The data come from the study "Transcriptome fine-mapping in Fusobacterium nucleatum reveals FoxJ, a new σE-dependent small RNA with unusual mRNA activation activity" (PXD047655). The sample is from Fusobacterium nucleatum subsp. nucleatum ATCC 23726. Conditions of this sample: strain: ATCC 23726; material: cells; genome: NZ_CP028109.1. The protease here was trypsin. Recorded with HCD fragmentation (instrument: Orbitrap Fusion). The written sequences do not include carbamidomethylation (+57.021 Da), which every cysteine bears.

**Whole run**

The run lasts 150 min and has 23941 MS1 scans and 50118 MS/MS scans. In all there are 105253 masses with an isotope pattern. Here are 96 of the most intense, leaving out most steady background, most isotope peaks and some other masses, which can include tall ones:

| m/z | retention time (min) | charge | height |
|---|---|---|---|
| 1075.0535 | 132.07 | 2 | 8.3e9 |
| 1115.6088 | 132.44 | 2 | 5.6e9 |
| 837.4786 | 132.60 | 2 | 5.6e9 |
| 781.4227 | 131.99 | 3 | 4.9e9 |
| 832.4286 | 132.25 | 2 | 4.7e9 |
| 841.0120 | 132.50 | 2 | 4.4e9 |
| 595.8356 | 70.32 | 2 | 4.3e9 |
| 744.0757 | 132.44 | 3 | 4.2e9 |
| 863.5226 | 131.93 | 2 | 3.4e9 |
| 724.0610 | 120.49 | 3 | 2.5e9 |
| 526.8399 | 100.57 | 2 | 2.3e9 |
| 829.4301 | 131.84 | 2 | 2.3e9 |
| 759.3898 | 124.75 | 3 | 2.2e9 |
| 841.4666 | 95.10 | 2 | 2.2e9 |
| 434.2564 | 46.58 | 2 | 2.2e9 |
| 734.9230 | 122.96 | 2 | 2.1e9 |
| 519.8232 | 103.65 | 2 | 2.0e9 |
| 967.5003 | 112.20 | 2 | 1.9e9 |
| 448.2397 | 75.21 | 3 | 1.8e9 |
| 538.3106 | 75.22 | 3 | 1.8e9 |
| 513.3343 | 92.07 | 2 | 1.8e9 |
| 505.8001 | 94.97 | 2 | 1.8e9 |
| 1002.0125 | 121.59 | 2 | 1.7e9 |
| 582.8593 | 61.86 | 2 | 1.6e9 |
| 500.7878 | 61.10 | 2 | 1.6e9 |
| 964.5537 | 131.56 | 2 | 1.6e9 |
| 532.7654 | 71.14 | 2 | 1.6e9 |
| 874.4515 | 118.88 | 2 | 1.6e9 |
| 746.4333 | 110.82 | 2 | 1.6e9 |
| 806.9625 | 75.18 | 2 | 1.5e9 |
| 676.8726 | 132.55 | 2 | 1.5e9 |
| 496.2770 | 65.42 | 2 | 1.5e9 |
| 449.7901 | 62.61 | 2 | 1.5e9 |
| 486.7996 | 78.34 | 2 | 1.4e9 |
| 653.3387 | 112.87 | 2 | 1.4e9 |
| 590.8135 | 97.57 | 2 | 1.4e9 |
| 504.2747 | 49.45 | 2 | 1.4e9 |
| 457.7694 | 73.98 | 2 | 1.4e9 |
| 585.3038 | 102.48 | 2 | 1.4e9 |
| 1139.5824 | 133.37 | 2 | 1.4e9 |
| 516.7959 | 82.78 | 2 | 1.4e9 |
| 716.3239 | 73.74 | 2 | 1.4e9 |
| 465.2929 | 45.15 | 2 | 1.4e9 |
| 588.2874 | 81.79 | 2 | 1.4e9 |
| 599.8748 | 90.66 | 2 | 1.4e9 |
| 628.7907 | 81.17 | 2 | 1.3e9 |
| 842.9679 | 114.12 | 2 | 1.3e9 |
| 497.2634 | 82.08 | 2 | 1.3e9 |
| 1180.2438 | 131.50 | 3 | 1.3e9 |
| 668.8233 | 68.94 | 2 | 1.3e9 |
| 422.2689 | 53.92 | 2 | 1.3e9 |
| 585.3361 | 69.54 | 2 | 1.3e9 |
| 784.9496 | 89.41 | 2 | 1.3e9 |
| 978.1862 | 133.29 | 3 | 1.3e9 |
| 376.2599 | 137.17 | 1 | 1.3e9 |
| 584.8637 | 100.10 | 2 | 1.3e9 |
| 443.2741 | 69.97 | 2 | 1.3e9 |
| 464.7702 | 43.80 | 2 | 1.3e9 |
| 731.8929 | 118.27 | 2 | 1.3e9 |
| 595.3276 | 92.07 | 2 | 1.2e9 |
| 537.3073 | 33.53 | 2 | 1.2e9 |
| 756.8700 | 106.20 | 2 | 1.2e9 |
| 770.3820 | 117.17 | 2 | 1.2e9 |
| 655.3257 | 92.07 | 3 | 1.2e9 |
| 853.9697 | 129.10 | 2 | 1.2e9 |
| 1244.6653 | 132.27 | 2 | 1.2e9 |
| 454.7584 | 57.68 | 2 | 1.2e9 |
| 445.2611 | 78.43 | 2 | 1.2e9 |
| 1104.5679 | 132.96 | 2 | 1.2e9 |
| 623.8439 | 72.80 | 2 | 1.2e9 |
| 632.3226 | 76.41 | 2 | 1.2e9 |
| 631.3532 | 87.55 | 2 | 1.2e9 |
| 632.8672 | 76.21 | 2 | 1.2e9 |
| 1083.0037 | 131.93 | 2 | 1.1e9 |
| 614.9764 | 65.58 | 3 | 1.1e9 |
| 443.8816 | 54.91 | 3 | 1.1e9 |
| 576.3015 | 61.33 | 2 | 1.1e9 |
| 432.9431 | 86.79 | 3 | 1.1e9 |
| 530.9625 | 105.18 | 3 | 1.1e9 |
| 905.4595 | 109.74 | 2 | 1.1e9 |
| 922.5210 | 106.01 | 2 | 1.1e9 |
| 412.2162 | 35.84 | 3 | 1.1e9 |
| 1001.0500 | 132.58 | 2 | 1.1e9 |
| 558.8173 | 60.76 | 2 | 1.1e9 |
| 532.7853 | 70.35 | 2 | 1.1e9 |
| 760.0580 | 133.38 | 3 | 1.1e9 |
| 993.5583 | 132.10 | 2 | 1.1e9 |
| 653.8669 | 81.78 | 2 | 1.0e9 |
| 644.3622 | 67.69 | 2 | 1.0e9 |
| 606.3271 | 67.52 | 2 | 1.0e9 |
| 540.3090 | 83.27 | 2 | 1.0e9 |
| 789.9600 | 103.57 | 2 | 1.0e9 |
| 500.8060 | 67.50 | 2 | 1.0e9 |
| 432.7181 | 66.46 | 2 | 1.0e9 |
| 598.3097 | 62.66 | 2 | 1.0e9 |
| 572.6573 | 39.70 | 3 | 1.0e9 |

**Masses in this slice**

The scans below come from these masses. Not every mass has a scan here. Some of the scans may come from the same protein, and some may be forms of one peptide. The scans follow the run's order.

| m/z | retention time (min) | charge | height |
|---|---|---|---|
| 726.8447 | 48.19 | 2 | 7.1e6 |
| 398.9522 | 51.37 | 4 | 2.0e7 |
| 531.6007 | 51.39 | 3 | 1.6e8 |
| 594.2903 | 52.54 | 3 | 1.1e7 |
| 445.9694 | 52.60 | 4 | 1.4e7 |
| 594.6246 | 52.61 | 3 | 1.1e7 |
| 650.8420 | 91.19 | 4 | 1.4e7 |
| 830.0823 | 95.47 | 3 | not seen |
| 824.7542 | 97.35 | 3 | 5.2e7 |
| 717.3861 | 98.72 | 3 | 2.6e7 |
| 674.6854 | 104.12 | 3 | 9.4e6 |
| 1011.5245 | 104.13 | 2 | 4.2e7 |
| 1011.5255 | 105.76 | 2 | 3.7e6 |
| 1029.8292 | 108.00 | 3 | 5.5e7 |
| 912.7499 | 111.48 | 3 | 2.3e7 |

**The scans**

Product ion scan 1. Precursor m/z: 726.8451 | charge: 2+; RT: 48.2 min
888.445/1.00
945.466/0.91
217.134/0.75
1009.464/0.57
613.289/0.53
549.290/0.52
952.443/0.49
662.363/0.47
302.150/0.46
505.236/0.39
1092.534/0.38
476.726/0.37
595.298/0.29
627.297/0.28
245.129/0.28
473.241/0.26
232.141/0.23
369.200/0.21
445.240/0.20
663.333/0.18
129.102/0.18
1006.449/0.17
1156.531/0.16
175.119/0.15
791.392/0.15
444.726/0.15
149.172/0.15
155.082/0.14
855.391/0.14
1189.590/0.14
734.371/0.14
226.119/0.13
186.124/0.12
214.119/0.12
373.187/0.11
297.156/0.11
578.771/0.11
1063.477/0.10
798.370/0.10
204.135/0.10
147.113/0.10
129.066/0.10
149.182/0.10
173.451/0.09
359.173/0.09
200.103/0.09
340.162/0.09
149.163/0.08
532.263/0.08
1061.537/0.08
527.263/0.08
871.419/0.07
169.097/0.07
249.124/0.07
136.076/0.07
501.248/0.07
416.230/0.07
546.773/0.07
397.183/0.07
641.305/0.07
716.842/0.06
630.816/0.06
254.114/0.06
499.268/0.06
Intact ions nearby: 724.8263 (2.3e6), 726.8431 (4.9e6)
Annotation:
ion	m/z
y1 +R	175.119
y2 +G	232.141
y3 +H	369.200
y5 +PM[+15.9949]	613.289
y7 +AN	798.370
y8 +G	855.391
y9 +P	952.443
y9++	476.726
y10 +G	1009.464
y10++	505.236
y11 +F	1156.531
y11++	578.771
y12++ +P	627.297
b2 +AG	129.066
b3 +A	200.103
b4 +P	297.156
b6 +FG	501.248
y5-CH4SO	549.290
y6-CH4SO	663.333
y7-CH4SO	734.371
y8-CH4SO	791.392
y9-CH4SO	888.445
y9-CH4SO++	444.726
y10-CH4SO	945.466
y11-CH4SO	1092.534
y11-CH4SO++	546.773
y12-CH4SO	1189.590
y12-CH4SO++	595.298
internal GAP	226.119
internal PFG	302.150
internal PGAN	340.162
internal FGPG	359.173
internal GAPF	373.187
internal PFGPGA	527.263
Best match: AGAPFGPGANPM[+15.9949]HGR, very high, 99%
Source protein: Formate acetyltransferase (pflB, D5RDZ7)

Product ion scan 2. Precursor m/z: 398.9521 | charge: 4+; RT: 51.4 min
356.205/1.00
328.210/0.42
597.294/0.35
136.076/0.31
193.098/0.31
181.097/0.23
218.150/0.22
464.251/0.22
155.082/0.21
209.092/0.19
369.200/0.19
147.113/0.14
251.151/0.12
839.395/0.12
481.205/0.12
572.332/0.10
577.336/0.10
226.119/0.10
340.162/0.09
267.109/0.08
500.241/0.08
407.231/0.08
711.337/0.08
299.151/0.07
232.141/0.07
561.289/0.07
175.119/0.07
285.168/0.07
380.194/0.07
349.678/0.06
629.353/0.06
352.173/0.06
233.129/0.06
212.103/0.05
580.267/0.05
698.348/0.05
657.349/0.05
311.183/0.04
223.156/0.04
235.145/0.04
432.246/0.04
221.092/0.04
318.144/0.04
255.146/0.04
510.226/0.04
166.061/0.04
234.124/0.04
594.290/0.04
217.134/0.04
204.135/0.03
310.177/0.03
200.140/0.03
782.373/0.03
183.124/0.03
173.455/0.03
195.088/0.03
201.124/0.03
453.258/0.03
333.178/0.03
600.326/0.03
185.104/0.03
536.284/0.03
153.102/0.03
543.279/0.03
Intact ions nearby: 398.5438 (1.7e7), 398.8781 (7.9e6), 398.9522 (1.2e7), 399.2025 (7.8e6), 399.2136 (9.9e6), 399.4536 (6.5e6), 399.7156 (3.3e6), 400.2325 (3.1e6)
Compared with scan 1, the neutral mass is about 140.10 Da heavier. Shared peaks include scan 1's y1, y2 and y3.
Annotation:
ion	m/z
y1 +R	175.119
y2 +G	232.141
y3 +H	369.200
y3++	185.104
y4 +M	500.241
y5 +P	597.294
y5++	299.151
y6 +N	711.337
y7 +A	782.373
y8 +G	839.395
b3 +RAG	285.168
b4 +A	356.205
b5 +P	453.258
b6 +F	600.326
b7 +G	657.349
y3-NH3	352.173
y5-NH3	580.267
a4	328.210
a6	572.332
a7	629.353
internal GPG	212.103
internal GAP	226.119
internal PGAN	340.162
Best match: RAGAPFGPGANPMHGR, very high, 99%
Source protein: Formate acetyltransferase (pflB, D5RDZ7)

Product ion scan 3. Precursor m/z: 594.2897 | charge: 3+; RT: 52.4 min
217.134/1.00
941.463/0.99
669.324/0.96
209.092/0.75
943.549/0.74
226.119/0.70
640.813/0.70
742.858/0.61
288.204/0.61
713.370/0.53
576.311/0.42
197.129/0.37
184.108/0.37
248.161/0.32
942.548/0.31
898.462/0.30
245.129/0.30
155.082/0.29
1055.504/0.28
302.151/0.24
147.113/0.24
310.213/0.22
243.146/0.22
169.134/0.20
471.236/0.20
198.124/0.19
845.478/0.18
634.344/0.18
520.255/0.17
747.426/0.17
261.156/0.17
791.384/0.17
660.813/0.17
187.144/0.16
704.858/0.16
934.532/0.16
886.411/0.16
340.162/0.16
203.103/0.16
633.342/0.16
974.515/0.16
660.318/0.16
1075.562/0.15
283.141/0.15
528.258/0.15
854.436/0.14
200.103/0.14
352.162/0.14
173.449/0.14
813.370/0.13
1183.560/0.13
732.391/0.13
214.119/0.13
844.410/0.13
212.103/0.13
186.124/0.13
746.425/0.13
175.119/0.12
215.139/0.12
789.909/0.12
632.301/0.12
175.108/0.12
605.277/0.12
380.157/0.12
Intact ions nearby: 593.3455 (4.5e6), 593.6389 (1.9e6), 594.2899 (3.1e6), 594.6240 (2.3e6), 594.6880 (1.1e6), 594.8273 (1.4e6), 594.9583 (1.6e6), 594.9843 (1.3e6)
Relative to scan 1, the neutral mass is about 328.17 Da heavier. The peaks in common include scan 1's b3. Moved by the same mass, divided by the ion's charge: that scan's y5 to 941.463 (y8 here), y8 to 1183.560 (y11 here), y9++ to 640.813 (y12++ here), y10++ to 669.324 (y13++ here), y11++ to 742.858 (y14++ here).
Annotation:
ion	m/z
y1 +K	147.113
y2 +T	248.161
y5 +GRD	576.311
y6 +H	713.370
y7 +M	844.410
y8 +P	941.463
y8++	471.236
y9 +N	1055.504
y9++	528.258
y11 +GA	1183.560
y12++ +P	640.813
y13++ +G	669.324
y14++ +F	742.858
y15++ +P	791.384
b3 +AGA	200.103
y12-NH3++	632.301
y13-H2O++	660.318
y13-NH3++	660.813
internal GPG	212.103
internal GAP	226.119
internal ANP	283.141
internal PFG	302.151
internal PGAN	340.162
Best match: AGAPFGPGANPMHGRDTK, very high, 99%
Source protein: Formate acetyltransferase (pflB, D5RDZ7)
Further peaks fit a co-eluting peptide: NKPVILCVNK (2+), giving b2 243.146, y2 261.156, y4 520.255, y5 633.342, y6 746.425, y8 942.548

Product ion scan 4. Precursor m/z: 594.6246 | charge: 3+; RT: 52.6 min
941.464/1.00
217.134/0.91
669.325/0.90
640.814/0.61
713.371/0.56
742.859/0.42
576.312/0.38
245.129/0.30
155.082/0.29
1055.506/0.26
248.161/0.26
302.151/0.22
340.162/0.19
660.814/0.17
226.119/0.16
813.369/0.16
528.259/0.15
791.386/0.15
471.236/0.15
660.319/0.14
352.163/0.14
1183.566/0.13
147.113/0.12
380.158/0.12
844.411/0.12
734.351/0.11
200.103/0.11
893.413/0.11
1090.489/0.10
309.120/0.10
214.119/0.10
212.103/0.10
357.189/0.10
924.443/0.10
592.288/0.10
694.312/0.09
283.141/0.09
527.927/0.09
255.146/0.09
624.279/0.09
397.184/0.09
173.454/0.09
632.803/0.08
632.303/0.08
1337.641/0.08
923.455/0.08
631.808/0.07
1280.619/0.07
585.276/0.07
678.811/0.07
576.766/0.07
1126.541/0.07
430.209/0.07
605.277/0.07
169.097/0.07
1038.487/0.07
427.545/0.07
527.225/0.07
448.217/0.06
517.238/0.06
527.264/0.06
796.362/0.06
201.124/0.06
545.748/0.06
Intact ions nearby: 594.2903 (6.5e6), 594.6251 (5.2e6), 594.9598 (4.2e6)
Annotation:
ion	m/z
y1 +K	147.113
y2 +T	248.161
y5 +GRD	576.312
y6 +H	713.371
y6++	357.189
y7 +M	844.411
y8 +P	941.464
y8++	471.236
y9 +N	1055.506
y9++	528.259
y10 +A	1126.541
y11 +G	1183.566
y11++	592.288
y12 +P	1280.619
y12++	640.814
y13 +G	1337.641
y13++	669.325
y14++ +F	742.859
y15++ +P	791.386
y15+++	527.927
b3 +AGA	200.103
y8-H2O	923.455
y8-NH3	924.443
y9-NH3	1038.487
y12-H2O++	631.808
y12-NH3++	632.303
y13-H2O++	660.319
y13-NH3++	660.814
y14-NH3++	734.351
internal GP	155.082
internal AP	169.097
internal NP	212.103
internal PF-CO	217.134
internal GAP	226.119
internal PF	245.129
internal ANP	283.141
internal PFG	302.151
internal PGAN	340.162
internal GRDT	430.209
internal PFGPGA	527.264
internal PMHGRD	694.312
y12-NH3++ isotope	632.803
Best match: AGAPFGPGANPMHGRDTK isolated at M+1, very high, 99%
Source protein: Formate acetyltransferase (pflB, D5RDZ7)

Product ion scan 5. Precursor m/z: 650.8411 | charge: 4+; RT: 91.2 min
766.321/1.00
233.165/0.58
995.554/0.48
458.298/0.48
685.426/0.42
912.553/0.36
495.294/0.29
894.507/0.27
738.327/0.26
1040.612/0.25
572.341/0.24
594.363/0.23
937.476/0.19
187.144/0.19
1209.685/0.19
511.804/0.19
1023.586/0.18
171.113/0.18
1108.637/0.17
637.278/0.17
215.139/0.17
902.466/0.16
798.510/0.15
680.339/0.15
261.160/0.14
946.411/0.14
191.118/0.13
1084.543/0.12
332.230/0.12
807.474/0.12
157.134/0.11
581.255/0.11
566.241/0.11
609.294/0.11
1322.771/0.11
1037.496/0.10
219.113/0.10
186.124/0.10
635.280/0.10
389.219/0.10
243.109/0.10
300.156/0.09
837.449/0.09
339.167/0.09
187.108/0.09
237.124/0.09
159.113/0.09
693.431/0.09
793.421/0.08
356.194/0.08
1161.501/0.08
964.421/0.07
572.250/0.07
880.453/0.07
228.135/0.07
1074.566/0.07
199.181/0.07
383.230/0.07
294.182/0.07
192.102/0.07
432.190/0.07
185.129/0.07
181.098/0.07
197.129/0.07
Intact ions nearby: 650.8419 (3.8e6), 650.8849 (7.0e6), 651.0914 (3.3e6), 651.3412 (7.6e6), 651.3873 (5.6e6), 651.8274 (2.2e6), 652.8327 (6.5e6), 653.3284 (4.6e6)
Annotation:
ion	m/z
y3 +GKK	332.230
y4 +Y	495.294
y5 +V	594.363
y6 +V	693.431
y7 +N	807.474
y8 +S	894.507
y9 +T	995.554
y10 +I	1108.637
y11 +T	1209.685
y12 +L	1322.771
b4	566.241
b5 +A	637.278
b6 +E	766.321
b7++ +P	432.190
b8 +T	964.421
b8-H2O	946.411
b10-H2O	1161.501
b10-H2O++	581.255
a6	738.327
Best match: MYRDAEPTQSVLTITSNVVYGKK, very high, 99%
Source protein: Formate acetyltransferase (pflB, D5RDZ7)
Further peaks fit a co-eluting peptide: FIQNILNPTLK (2+), giving b2 261.160, b3 389.219, y4 458.298, y5 572.341, y6 685.426, y7 798.510, y8 912.553, y9 1040.612

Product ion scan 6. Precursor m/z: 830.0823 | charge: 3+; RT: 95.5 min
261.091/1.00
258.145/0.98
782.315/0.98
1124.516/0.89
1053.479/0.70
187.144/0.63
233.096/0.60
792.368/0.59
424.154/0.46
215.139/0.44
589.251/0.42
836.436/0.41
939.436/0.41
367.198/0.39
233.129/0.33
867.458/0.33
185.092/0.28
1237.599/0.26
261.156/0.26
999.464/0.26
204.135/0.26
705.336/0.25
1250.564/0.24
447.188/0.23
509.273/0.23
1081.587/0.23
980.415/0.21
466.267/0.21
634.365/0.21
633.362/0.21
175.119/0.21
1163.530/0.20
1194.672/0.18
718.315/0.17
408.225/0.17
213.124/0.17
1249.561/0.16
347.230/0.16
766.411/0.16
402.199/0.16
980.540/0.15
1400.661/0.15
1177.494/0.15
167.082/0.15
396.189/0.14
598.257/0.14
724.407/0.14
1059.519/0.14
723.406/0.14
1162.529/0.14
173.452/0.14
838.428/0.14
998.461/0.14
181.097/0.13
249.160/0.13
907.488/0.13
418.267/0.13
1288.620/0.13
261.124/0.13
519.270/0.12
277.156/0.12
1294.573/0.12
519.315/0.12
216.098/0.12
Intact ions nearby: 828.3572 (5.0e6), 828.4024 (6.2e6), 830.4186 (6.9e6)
Annotation:
ion	m/z
y2 +GK	204.135
y3 +Y	367.198
y4 +V	466.267
y7 +SNV	766.411
y8 +T	867.458
y9 +I	980.540
y10 +T	1081.587
y11 +L	1194.672
b6	782.315
b8 +PT	980.415
b10++ +QS	598.257
b11 +V	1294.573
b6-CH4SO	718.315
b10-H2O	1177.494
b10-H2O++	589.251
internal TSNV	402.199
Best match: M[+15.9949]YRDAEPTQSVLTITSNVVYGK, very high, 99%
Source protein: Formate acetyltransferase (pflB, D5RDZ7)

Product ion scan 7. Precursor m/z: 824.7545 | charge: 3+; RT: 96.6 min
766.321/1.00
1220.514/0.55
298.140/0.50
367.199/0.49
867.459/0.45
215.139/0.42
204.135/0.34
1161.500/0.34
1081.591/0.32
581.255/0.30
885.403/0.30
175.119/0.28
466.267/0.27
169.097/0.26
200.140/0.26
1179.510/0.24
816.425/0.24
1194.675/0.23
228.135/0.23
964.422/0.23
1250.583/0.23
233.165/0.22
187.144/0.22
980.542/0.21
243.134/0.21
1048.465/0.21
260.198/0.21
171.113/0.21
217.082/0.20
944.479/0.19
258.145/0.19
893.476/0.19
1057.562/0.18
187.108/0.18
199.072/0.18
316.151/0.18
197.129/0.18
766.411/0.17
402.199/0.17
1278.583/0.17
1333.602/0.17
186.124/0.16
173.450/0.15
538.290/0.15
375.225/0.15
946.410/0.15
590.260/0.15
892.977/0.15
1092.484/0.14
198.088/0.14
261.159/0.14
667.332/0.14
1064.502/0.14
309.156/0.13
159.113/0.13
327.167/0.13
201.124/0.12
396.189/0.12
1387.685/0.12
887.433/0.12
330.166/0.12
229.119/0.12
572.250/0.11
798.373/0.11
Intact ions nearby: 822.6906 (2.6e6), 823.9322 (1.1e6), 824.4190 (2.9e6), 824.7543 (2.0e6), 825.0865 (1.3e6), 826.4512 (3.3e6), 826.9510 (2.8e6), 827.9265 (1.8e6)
Compared with scan 6, the neutral mass is about 15.98 Da lighter. Recurring here: that scan's y2, y3, y4, y7, y8, y9, y10 and y11. Moved by the same mass, divided by the ion's charge: that scan's b6 to 766.321, b8 to 964.422, b10++ to 590.260, b11 to 1278.583.
Annotation:
ion	m/z
y2 +GK	204.135
y3 +Y	367.199
y4 +V	466.267
y7 +SNV	766.411
y8 +T	867.459
y9 +I	980.542
y10 +T	1081.591
y11 +L	1194.675
b6	766.321
b8 +PT	964.422
b9 +Q	1092.484
b10 +S	1179.510
b10++	590.260
b11 +V	1278.583
y2-H2O	186.124
y2-NH3	187.108
b8-H2O	946.410
b10-H2O	1161.500
b10-H2O++	581.255
a11	1250.583
internal AEP	298.140
internal PTQ-H2O	309.156
internal PTQ	327.167
internal TSNV	402.199
Best match: MYRDAEPTQSVLTITSNVVYGK, very high, 99%
Source protein: Formate acetyltransferase (pflB, D5RDZ7)
Further peaks fit a co-eluting peptide: VSELGDYSMEYDLK (2+), giving y2 260.198, b3 316.151, y3 375.225, y4 538.290, y5 667.332, y6 798.373, y7 885.403, y8 1048.465, y10 1220.514, y11 1333.602

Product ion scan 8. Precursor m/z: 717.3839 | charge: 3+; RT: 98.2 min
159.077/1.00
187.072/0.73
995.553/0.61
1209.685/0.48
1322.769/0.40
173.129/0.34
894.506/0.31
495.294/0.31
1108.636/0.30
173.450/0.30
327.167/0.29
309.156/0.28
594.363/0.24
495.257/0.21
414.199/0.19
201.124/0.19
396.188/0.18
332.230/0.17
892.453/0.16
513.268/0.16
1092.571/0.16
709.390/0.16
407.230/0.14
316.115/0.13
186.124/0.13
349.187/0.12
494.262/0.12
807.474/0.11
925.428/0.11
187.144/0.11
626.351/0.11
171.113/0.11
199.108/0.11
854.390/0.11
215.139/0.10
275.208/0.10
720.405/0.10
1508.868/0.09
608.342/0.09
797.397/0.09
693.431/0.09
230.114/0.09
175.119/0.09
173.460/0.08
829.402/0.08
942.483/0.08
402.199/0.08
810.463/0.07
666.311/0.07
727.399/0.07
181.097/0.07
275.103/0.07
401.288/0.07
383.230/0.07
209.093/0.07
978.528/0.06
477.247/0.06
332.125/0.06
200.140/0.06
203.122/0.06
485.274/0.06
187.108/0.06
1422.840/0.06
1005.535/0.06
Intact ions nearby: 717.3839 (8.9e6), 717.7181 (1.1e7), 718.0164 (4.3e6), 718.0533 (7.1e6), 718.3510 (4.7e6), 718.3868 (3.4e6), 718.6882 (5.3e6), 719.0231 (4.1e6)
Relative to scan 5, the neutral mass is about 450.21 Da lighter. The peaks in common include that scan's y5, y6, y7, y8, y9, y10, y11 and y12. Moved by the same mass: that scan's b5 to 187.072 (b2 here), b6 to 316.115 (b3 here).
Annotation:
ion	m/z
y2 +KK	275.208
y3 +G	332.230
y4 +Y	495.294
y5 +V	594.363
y6 +V	693.431
y7 +N	807.474
y8 +S	894.506
y9 +T	995.553
y10 +I	1108.636
y11 +T	1209.685
y12 +L	1322.769
y14 +SV	1508.868
b2 +DA	187.072
b3 +E	316.115
y9-NH3	978.528
y15-NH3++	810.463
a2	159.077
internal PT-CO	171.113
internal PT-H2O	181.097
internal GK	186.124
internal SV	187.108
internal LT-CO	187.144
internal PT	199.108
internal LT	215.139
internal TQ	230.114
internal PTQ-H2O	309.156
internal PTQ	327.167
internal YGK	349.187
internal TSNV	402.199
internal PTQS	414.199
internal PTQSV	513.268
internal PTQSVL	626.351
Best match: DAEPTQSVLTITSNVVYGKK, very high, 99%
Source protein: Formate acetyltransferase (pflB, D5RDZ7)

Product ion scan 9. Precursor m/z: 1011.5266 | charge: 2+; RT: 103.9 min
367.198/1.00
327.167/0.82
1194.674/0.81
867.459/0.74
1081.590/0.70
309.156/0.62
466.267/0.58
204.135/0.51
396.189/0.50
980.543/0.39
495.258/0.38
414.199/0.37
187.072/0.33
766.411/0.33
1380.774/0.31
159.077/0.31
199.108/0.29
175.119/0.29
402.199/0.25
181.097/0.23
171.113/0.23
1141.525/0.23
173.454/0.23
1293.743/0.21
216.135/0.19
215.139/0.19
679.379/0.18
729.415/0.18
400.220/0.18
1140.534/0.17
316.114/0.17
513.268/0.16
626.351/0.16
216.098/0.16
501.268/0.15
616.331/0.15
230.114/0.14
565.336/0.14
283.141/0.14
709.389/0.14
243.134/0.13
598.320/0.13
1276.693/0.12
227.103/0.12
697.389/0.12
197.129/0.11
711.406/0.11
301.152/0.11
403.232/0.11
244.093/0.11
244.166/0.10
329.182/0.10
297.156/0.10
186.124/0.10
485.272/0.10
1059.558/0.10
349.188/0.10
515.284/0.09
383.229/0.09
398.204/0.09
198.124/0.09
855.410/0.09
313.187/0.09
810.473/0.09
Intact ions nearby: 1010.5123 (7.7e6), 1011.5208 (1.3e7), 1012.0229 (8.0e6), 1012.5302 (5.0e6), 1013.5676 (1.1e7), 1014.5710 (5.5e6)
Relative to scan 8, this peptide measures about 128.09 Da lighter. The peaks in common include that scan's b2 and b3. Moved by the same mass: scan 8's y3 to 204.135 (y2 here), y4 to 367.198 (y3 here), y5 to 466.267 (y4 here), y6 to 565.336 (y5 here), y7 to 679.379 (y6 here).
Annotation:
ion	m/z
y2 +GK	204.135
y3 +Y	367.198
y4 +V	466.267
y5 +V	565.336
y6 +N	679.379
y7 +S	766.411
y8 +T	867.459
y9 +I	980.543
y10 +T	1081.590
y11 +L	1194.674
y12 +V	1293.743
y13 +S	1380.774
b2 +DA	187.072
b3 +E	316.114
y2-H2O	186.124
y3-H2O	349.188
a2	159.077
internal PT-CO	171.113
internal PT-H2O	181.097
internal LT-H2O	197.129
internal PT	199.108
internal LT	215.139
internal QS	216.098
internal EP	227.103
internal TQ	230.114
internal SNV-H2O	283.141
internal SNV	301.152
internal PTQ-H2O	309.156
internal NVV	313.187
internal PTQ	327.167
internal SNVV	400.220
internal TSNV	402.199
internal PTQS	414.199
internal PTQSV	513.268
internal PTQSVL	626.351
Best match: DAEPTQSVLTITSNVVYGK, very high, 99%
Source protein: Formate acetyltransferase (pflB, D5RDZ7)

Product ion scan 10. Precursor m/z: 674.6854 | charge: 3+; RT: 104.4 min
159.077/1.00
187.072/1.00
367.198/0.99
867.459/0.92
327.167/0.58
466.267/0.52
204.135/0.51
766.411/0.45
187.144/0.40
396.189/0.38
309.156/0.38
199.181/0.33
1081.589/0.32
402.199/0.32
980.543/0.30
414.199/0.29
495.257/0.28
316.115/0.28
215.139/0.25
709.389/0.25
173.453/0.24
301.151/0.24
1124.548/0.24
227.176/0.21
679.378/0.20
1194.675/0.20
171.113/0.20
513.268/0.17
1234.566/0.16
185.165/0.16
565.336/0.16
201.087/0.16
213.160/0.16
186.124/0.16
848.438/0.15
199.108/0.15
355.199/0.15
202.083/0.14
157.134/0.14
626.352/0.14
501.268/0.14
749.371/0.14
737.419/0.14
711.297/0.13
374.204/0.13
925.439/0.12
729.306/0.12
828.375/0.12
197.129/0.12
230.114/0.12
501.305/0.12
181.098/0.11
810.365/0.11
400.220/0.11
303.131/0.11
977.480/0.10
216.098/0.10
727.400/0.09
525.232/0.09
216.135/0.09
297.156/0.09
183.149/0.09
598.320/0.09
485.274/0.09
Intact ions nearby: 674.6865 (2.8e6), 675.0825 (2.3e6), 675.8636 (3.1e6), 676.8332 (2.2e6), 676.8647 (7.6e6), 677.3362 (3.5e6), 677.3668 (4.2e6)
The same neutral mass as scan 9, at another charge and at about the same time. Recurring here: scan 9's y4, y5, y6, y7, y8, y9, y10 and y11.
Annotation:
ion	m/z
y2 +GK	204.135
y3 +Y	367.198
y4 +V	466.267
y5 +V	565.336
y6 +N	679.378
y7 +S	766.411
y8 +T	867.459
y9 +I	980.543
y10 +T	1081.589
y11 +L	1194.675
b2 +DA	187.072
b3 +E	316.115
b7	729.306
b8 +V	828.375
y2-H2O	186.124
b7-H2O	711.297
b8-H2O	810.365
a2	159.077
internal PT-CO	171.113
internal PT-H2O	181.098
internal VL-CO	185.165
internal LT-CO	187.144
internal LT-H2O	197.129
internal PT	199.108
internal AE	201.087
internal SN	202.083
internal VL	213.160
internal LT	215.139
internal QS	216.098
internal TQ	230.114
internal SNV	301.151
internal TSN	303.131
internal PTQ-H2O	309.156
internal PTQ	327.167
internal SNVV	400.220
internal TSNV	402.199
internal PTQS	414.199
internal PTQSV	513.268
internal PTQSVL	626.352
Best match: DAEPTQSVLTITSNVVYGK, very high, 99%
Source protein: Formate acetyltransferase (pflB, D5RDZ7)

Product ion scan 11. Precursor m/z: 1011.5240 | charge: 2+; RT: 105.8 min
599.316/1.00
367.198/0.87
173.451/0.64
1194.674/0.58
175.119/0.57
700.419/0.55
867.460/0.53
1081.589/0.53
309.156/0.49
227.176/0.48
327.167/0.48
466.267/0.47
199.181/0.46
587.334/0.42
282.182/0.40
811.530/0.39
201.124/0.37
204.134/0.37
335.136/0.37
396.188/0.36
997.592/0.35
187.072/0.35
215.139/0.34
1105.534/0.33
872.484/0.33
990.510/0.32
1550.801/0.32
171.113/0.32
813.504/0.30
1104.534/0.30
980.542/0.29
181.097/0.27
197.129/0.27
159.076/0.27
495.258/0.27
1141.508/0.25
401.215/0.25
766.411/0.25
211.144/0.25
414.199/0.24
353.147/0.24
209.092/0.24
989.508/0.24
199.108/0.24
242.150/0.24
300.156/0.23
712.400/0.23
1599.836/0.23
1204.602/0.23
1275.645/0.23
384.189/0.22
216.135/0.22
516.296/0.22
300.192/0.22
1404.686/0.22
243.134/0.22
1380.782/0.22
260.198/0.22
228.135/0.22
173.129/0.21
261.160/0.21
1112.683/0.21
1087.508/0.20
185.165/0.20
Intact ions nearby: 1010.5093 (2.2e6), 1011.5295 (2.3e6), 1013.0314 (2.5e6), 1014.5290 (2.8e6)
Same neutral mass as scan 10, in a different charge state. Shared peaks include scan 10's y2, y3, y4, y7, y8, y9, y10 and y11.
Annotation:
ion	m/z
y2 +GK	204.134
y3 +Y	367.198
y4 +V	466.267
y7 +SNV	766.411
y8 +T	867.460
y9 +I	980.542
y10 +T	1081.589
y11 +L	1194.674
y13 +SV	1380.782
b2 +DA	187.072
a2	159.076
internal SVL-H2O	282.182
internal SVL	300.192
internal PTQ-H2O	309.156
internal PTQ	327.167
internal PTQS	414.199
Best match: DAEPTQSVLTITSNVVYGK, very high, 99%
Source protein: Formate acetyltransferase (pflB, D5RDZ7)

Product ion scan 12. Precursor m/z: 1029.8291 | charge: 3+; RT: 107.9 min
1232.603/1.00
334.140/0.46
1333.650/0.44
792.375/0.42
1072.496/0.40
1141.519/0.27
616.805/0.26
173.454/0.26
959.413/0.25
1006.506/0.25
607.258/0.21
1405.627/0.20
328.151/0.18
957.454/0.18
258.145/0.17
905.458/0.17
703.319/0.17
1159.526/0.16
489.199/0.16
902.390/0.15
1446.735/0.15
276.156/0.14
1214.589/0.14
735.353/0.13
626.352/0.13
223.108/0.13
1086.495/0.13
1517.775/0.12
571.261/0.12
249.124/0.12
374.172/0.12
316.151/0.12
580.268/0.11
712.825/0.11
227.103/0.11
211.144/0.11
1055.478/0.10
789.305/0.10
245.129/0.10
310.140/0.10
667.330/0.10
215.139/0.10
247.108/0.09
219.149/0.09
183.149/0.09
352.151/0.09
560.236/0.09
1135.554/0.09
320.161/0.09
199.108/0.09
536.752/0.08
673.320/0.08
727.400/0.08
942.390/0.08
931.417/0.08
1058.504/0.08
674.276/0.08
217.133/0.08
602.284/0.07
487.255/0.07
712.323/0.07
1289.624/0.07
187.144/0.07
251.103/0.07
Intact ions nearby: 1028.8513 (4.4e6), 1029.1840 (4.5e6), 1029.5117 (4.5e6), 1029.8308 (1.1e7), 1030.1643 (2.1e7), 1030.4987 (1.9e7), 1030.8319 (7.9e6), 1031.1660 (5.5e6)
Annotation:
ion	m/z
y2 +EK	276.156
y5 +TDD	607.258
y6 +K	735.353
y7 +G	792.375
y8 +L	905.458
y9 +T	1006.506
y10 +E	1135.554
y11 +P	1232.603
y11++	616.805
y12 +T	1333.650
y12++	667.330
y13 +I	1446.735
y14 +A	1517.775
b2 +LP	211.144
b4 +FE	487.255
b5 +D	602.284
b6 +A	673.320
b8 +ND	902.390
b9 +G	959.413
b10 +I	1072.496
b11 +S	1159.526
y2-H2O	258.145
y11-H2O	1214.589
b9-NH3	942.390
b10-NH3	1055.478
b11-H2O	1141.519
b13-H2O	1405.627
a2	183.149
a9	931.417
internal IT-CO	187.144
internal TP	199.108
internal IT	215.139
internal PF-CO	217.133
internal SY-CO	223.108
internal PE	227.103
internal PF	245.129
internal TF	249.124
internal SY	251.103
internal TPE-H2O	310.140
internal TFA	320.161
internal TPE	328.151
internal SYT-H2O	334.140
internal SYT	352.151
internal PFE	374.172
internal PFED	489.199
internal PFEDA	560.236
internal PETLGK	626.352
internal PFEDAN	674.276
Best match: LPFEDANDGISYTFAITPETLGKTDDEK, moderate, 80%; alternatively PLFEDANDGISYTFAITPETLGKTDDEK, very low, 15%
Source protein: Formate acetyltransferase (pflB, D5RDZ7), if the peptide is right

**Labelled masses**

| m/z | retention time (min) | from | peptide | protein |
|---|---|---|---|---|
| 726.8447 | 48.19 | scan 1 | AGAPFGPGANPM[+15.9949]HGR | pflB |
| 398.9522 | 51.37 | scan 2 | RAGAPFGPGANPMHGR | pflB |
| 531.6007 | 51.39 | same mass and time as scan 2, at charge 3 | RAGAPFGPGANPMHGR | pflB |
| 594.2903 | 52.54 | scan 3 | AGAPFGPGANPMHGRDTK | pflB |
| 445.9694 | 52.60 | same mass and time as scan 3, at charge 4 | AGAPFGPGANPMHGRDTK | pflB |
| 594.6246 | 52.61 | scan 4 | AGAPFGPGANPMHGRDTK isolated at M+1 | pflB |
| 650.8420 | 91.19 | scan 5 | MYRDAEPTQSVLTITSNVVYGKK | pflB |
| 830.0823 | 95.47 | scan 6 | M[+15.9949]YRDAEPTQSVLTITSNVVYGK | pflB |
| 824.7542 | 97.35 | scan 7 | MYRDAEPTQSVLTITSNVVYGK | pflB |
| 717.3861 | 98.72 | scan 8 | DAEPTQSVLTITSNVVYGKK | pflB |
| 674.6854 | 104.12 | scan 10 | DAEPTQSVLTITSNVVYGK | pflB |
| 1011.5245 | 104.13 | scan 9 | DAEPTQSVLTITSNVVYGK | pflB |
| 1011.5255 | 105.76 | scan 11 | DAEPTQSVLTITSNVVYGK | pflB |
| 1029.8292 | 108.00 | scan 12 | LPFEDANDGISYTFAITPETLGKTDDEK (uncertain) | pflB, if the peptide is right |
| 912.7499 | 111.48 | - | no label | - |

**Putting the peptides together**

- Scans 1, 2, 3, 4, 5, 6, 7, 8, 9, 10 and 11: 7 peptides of Formate acetyltransferase (pflB, D5RDZ7). These scans cover residues 582-604 and 613-631 of its 743 residues. Scan 12 may belong here too.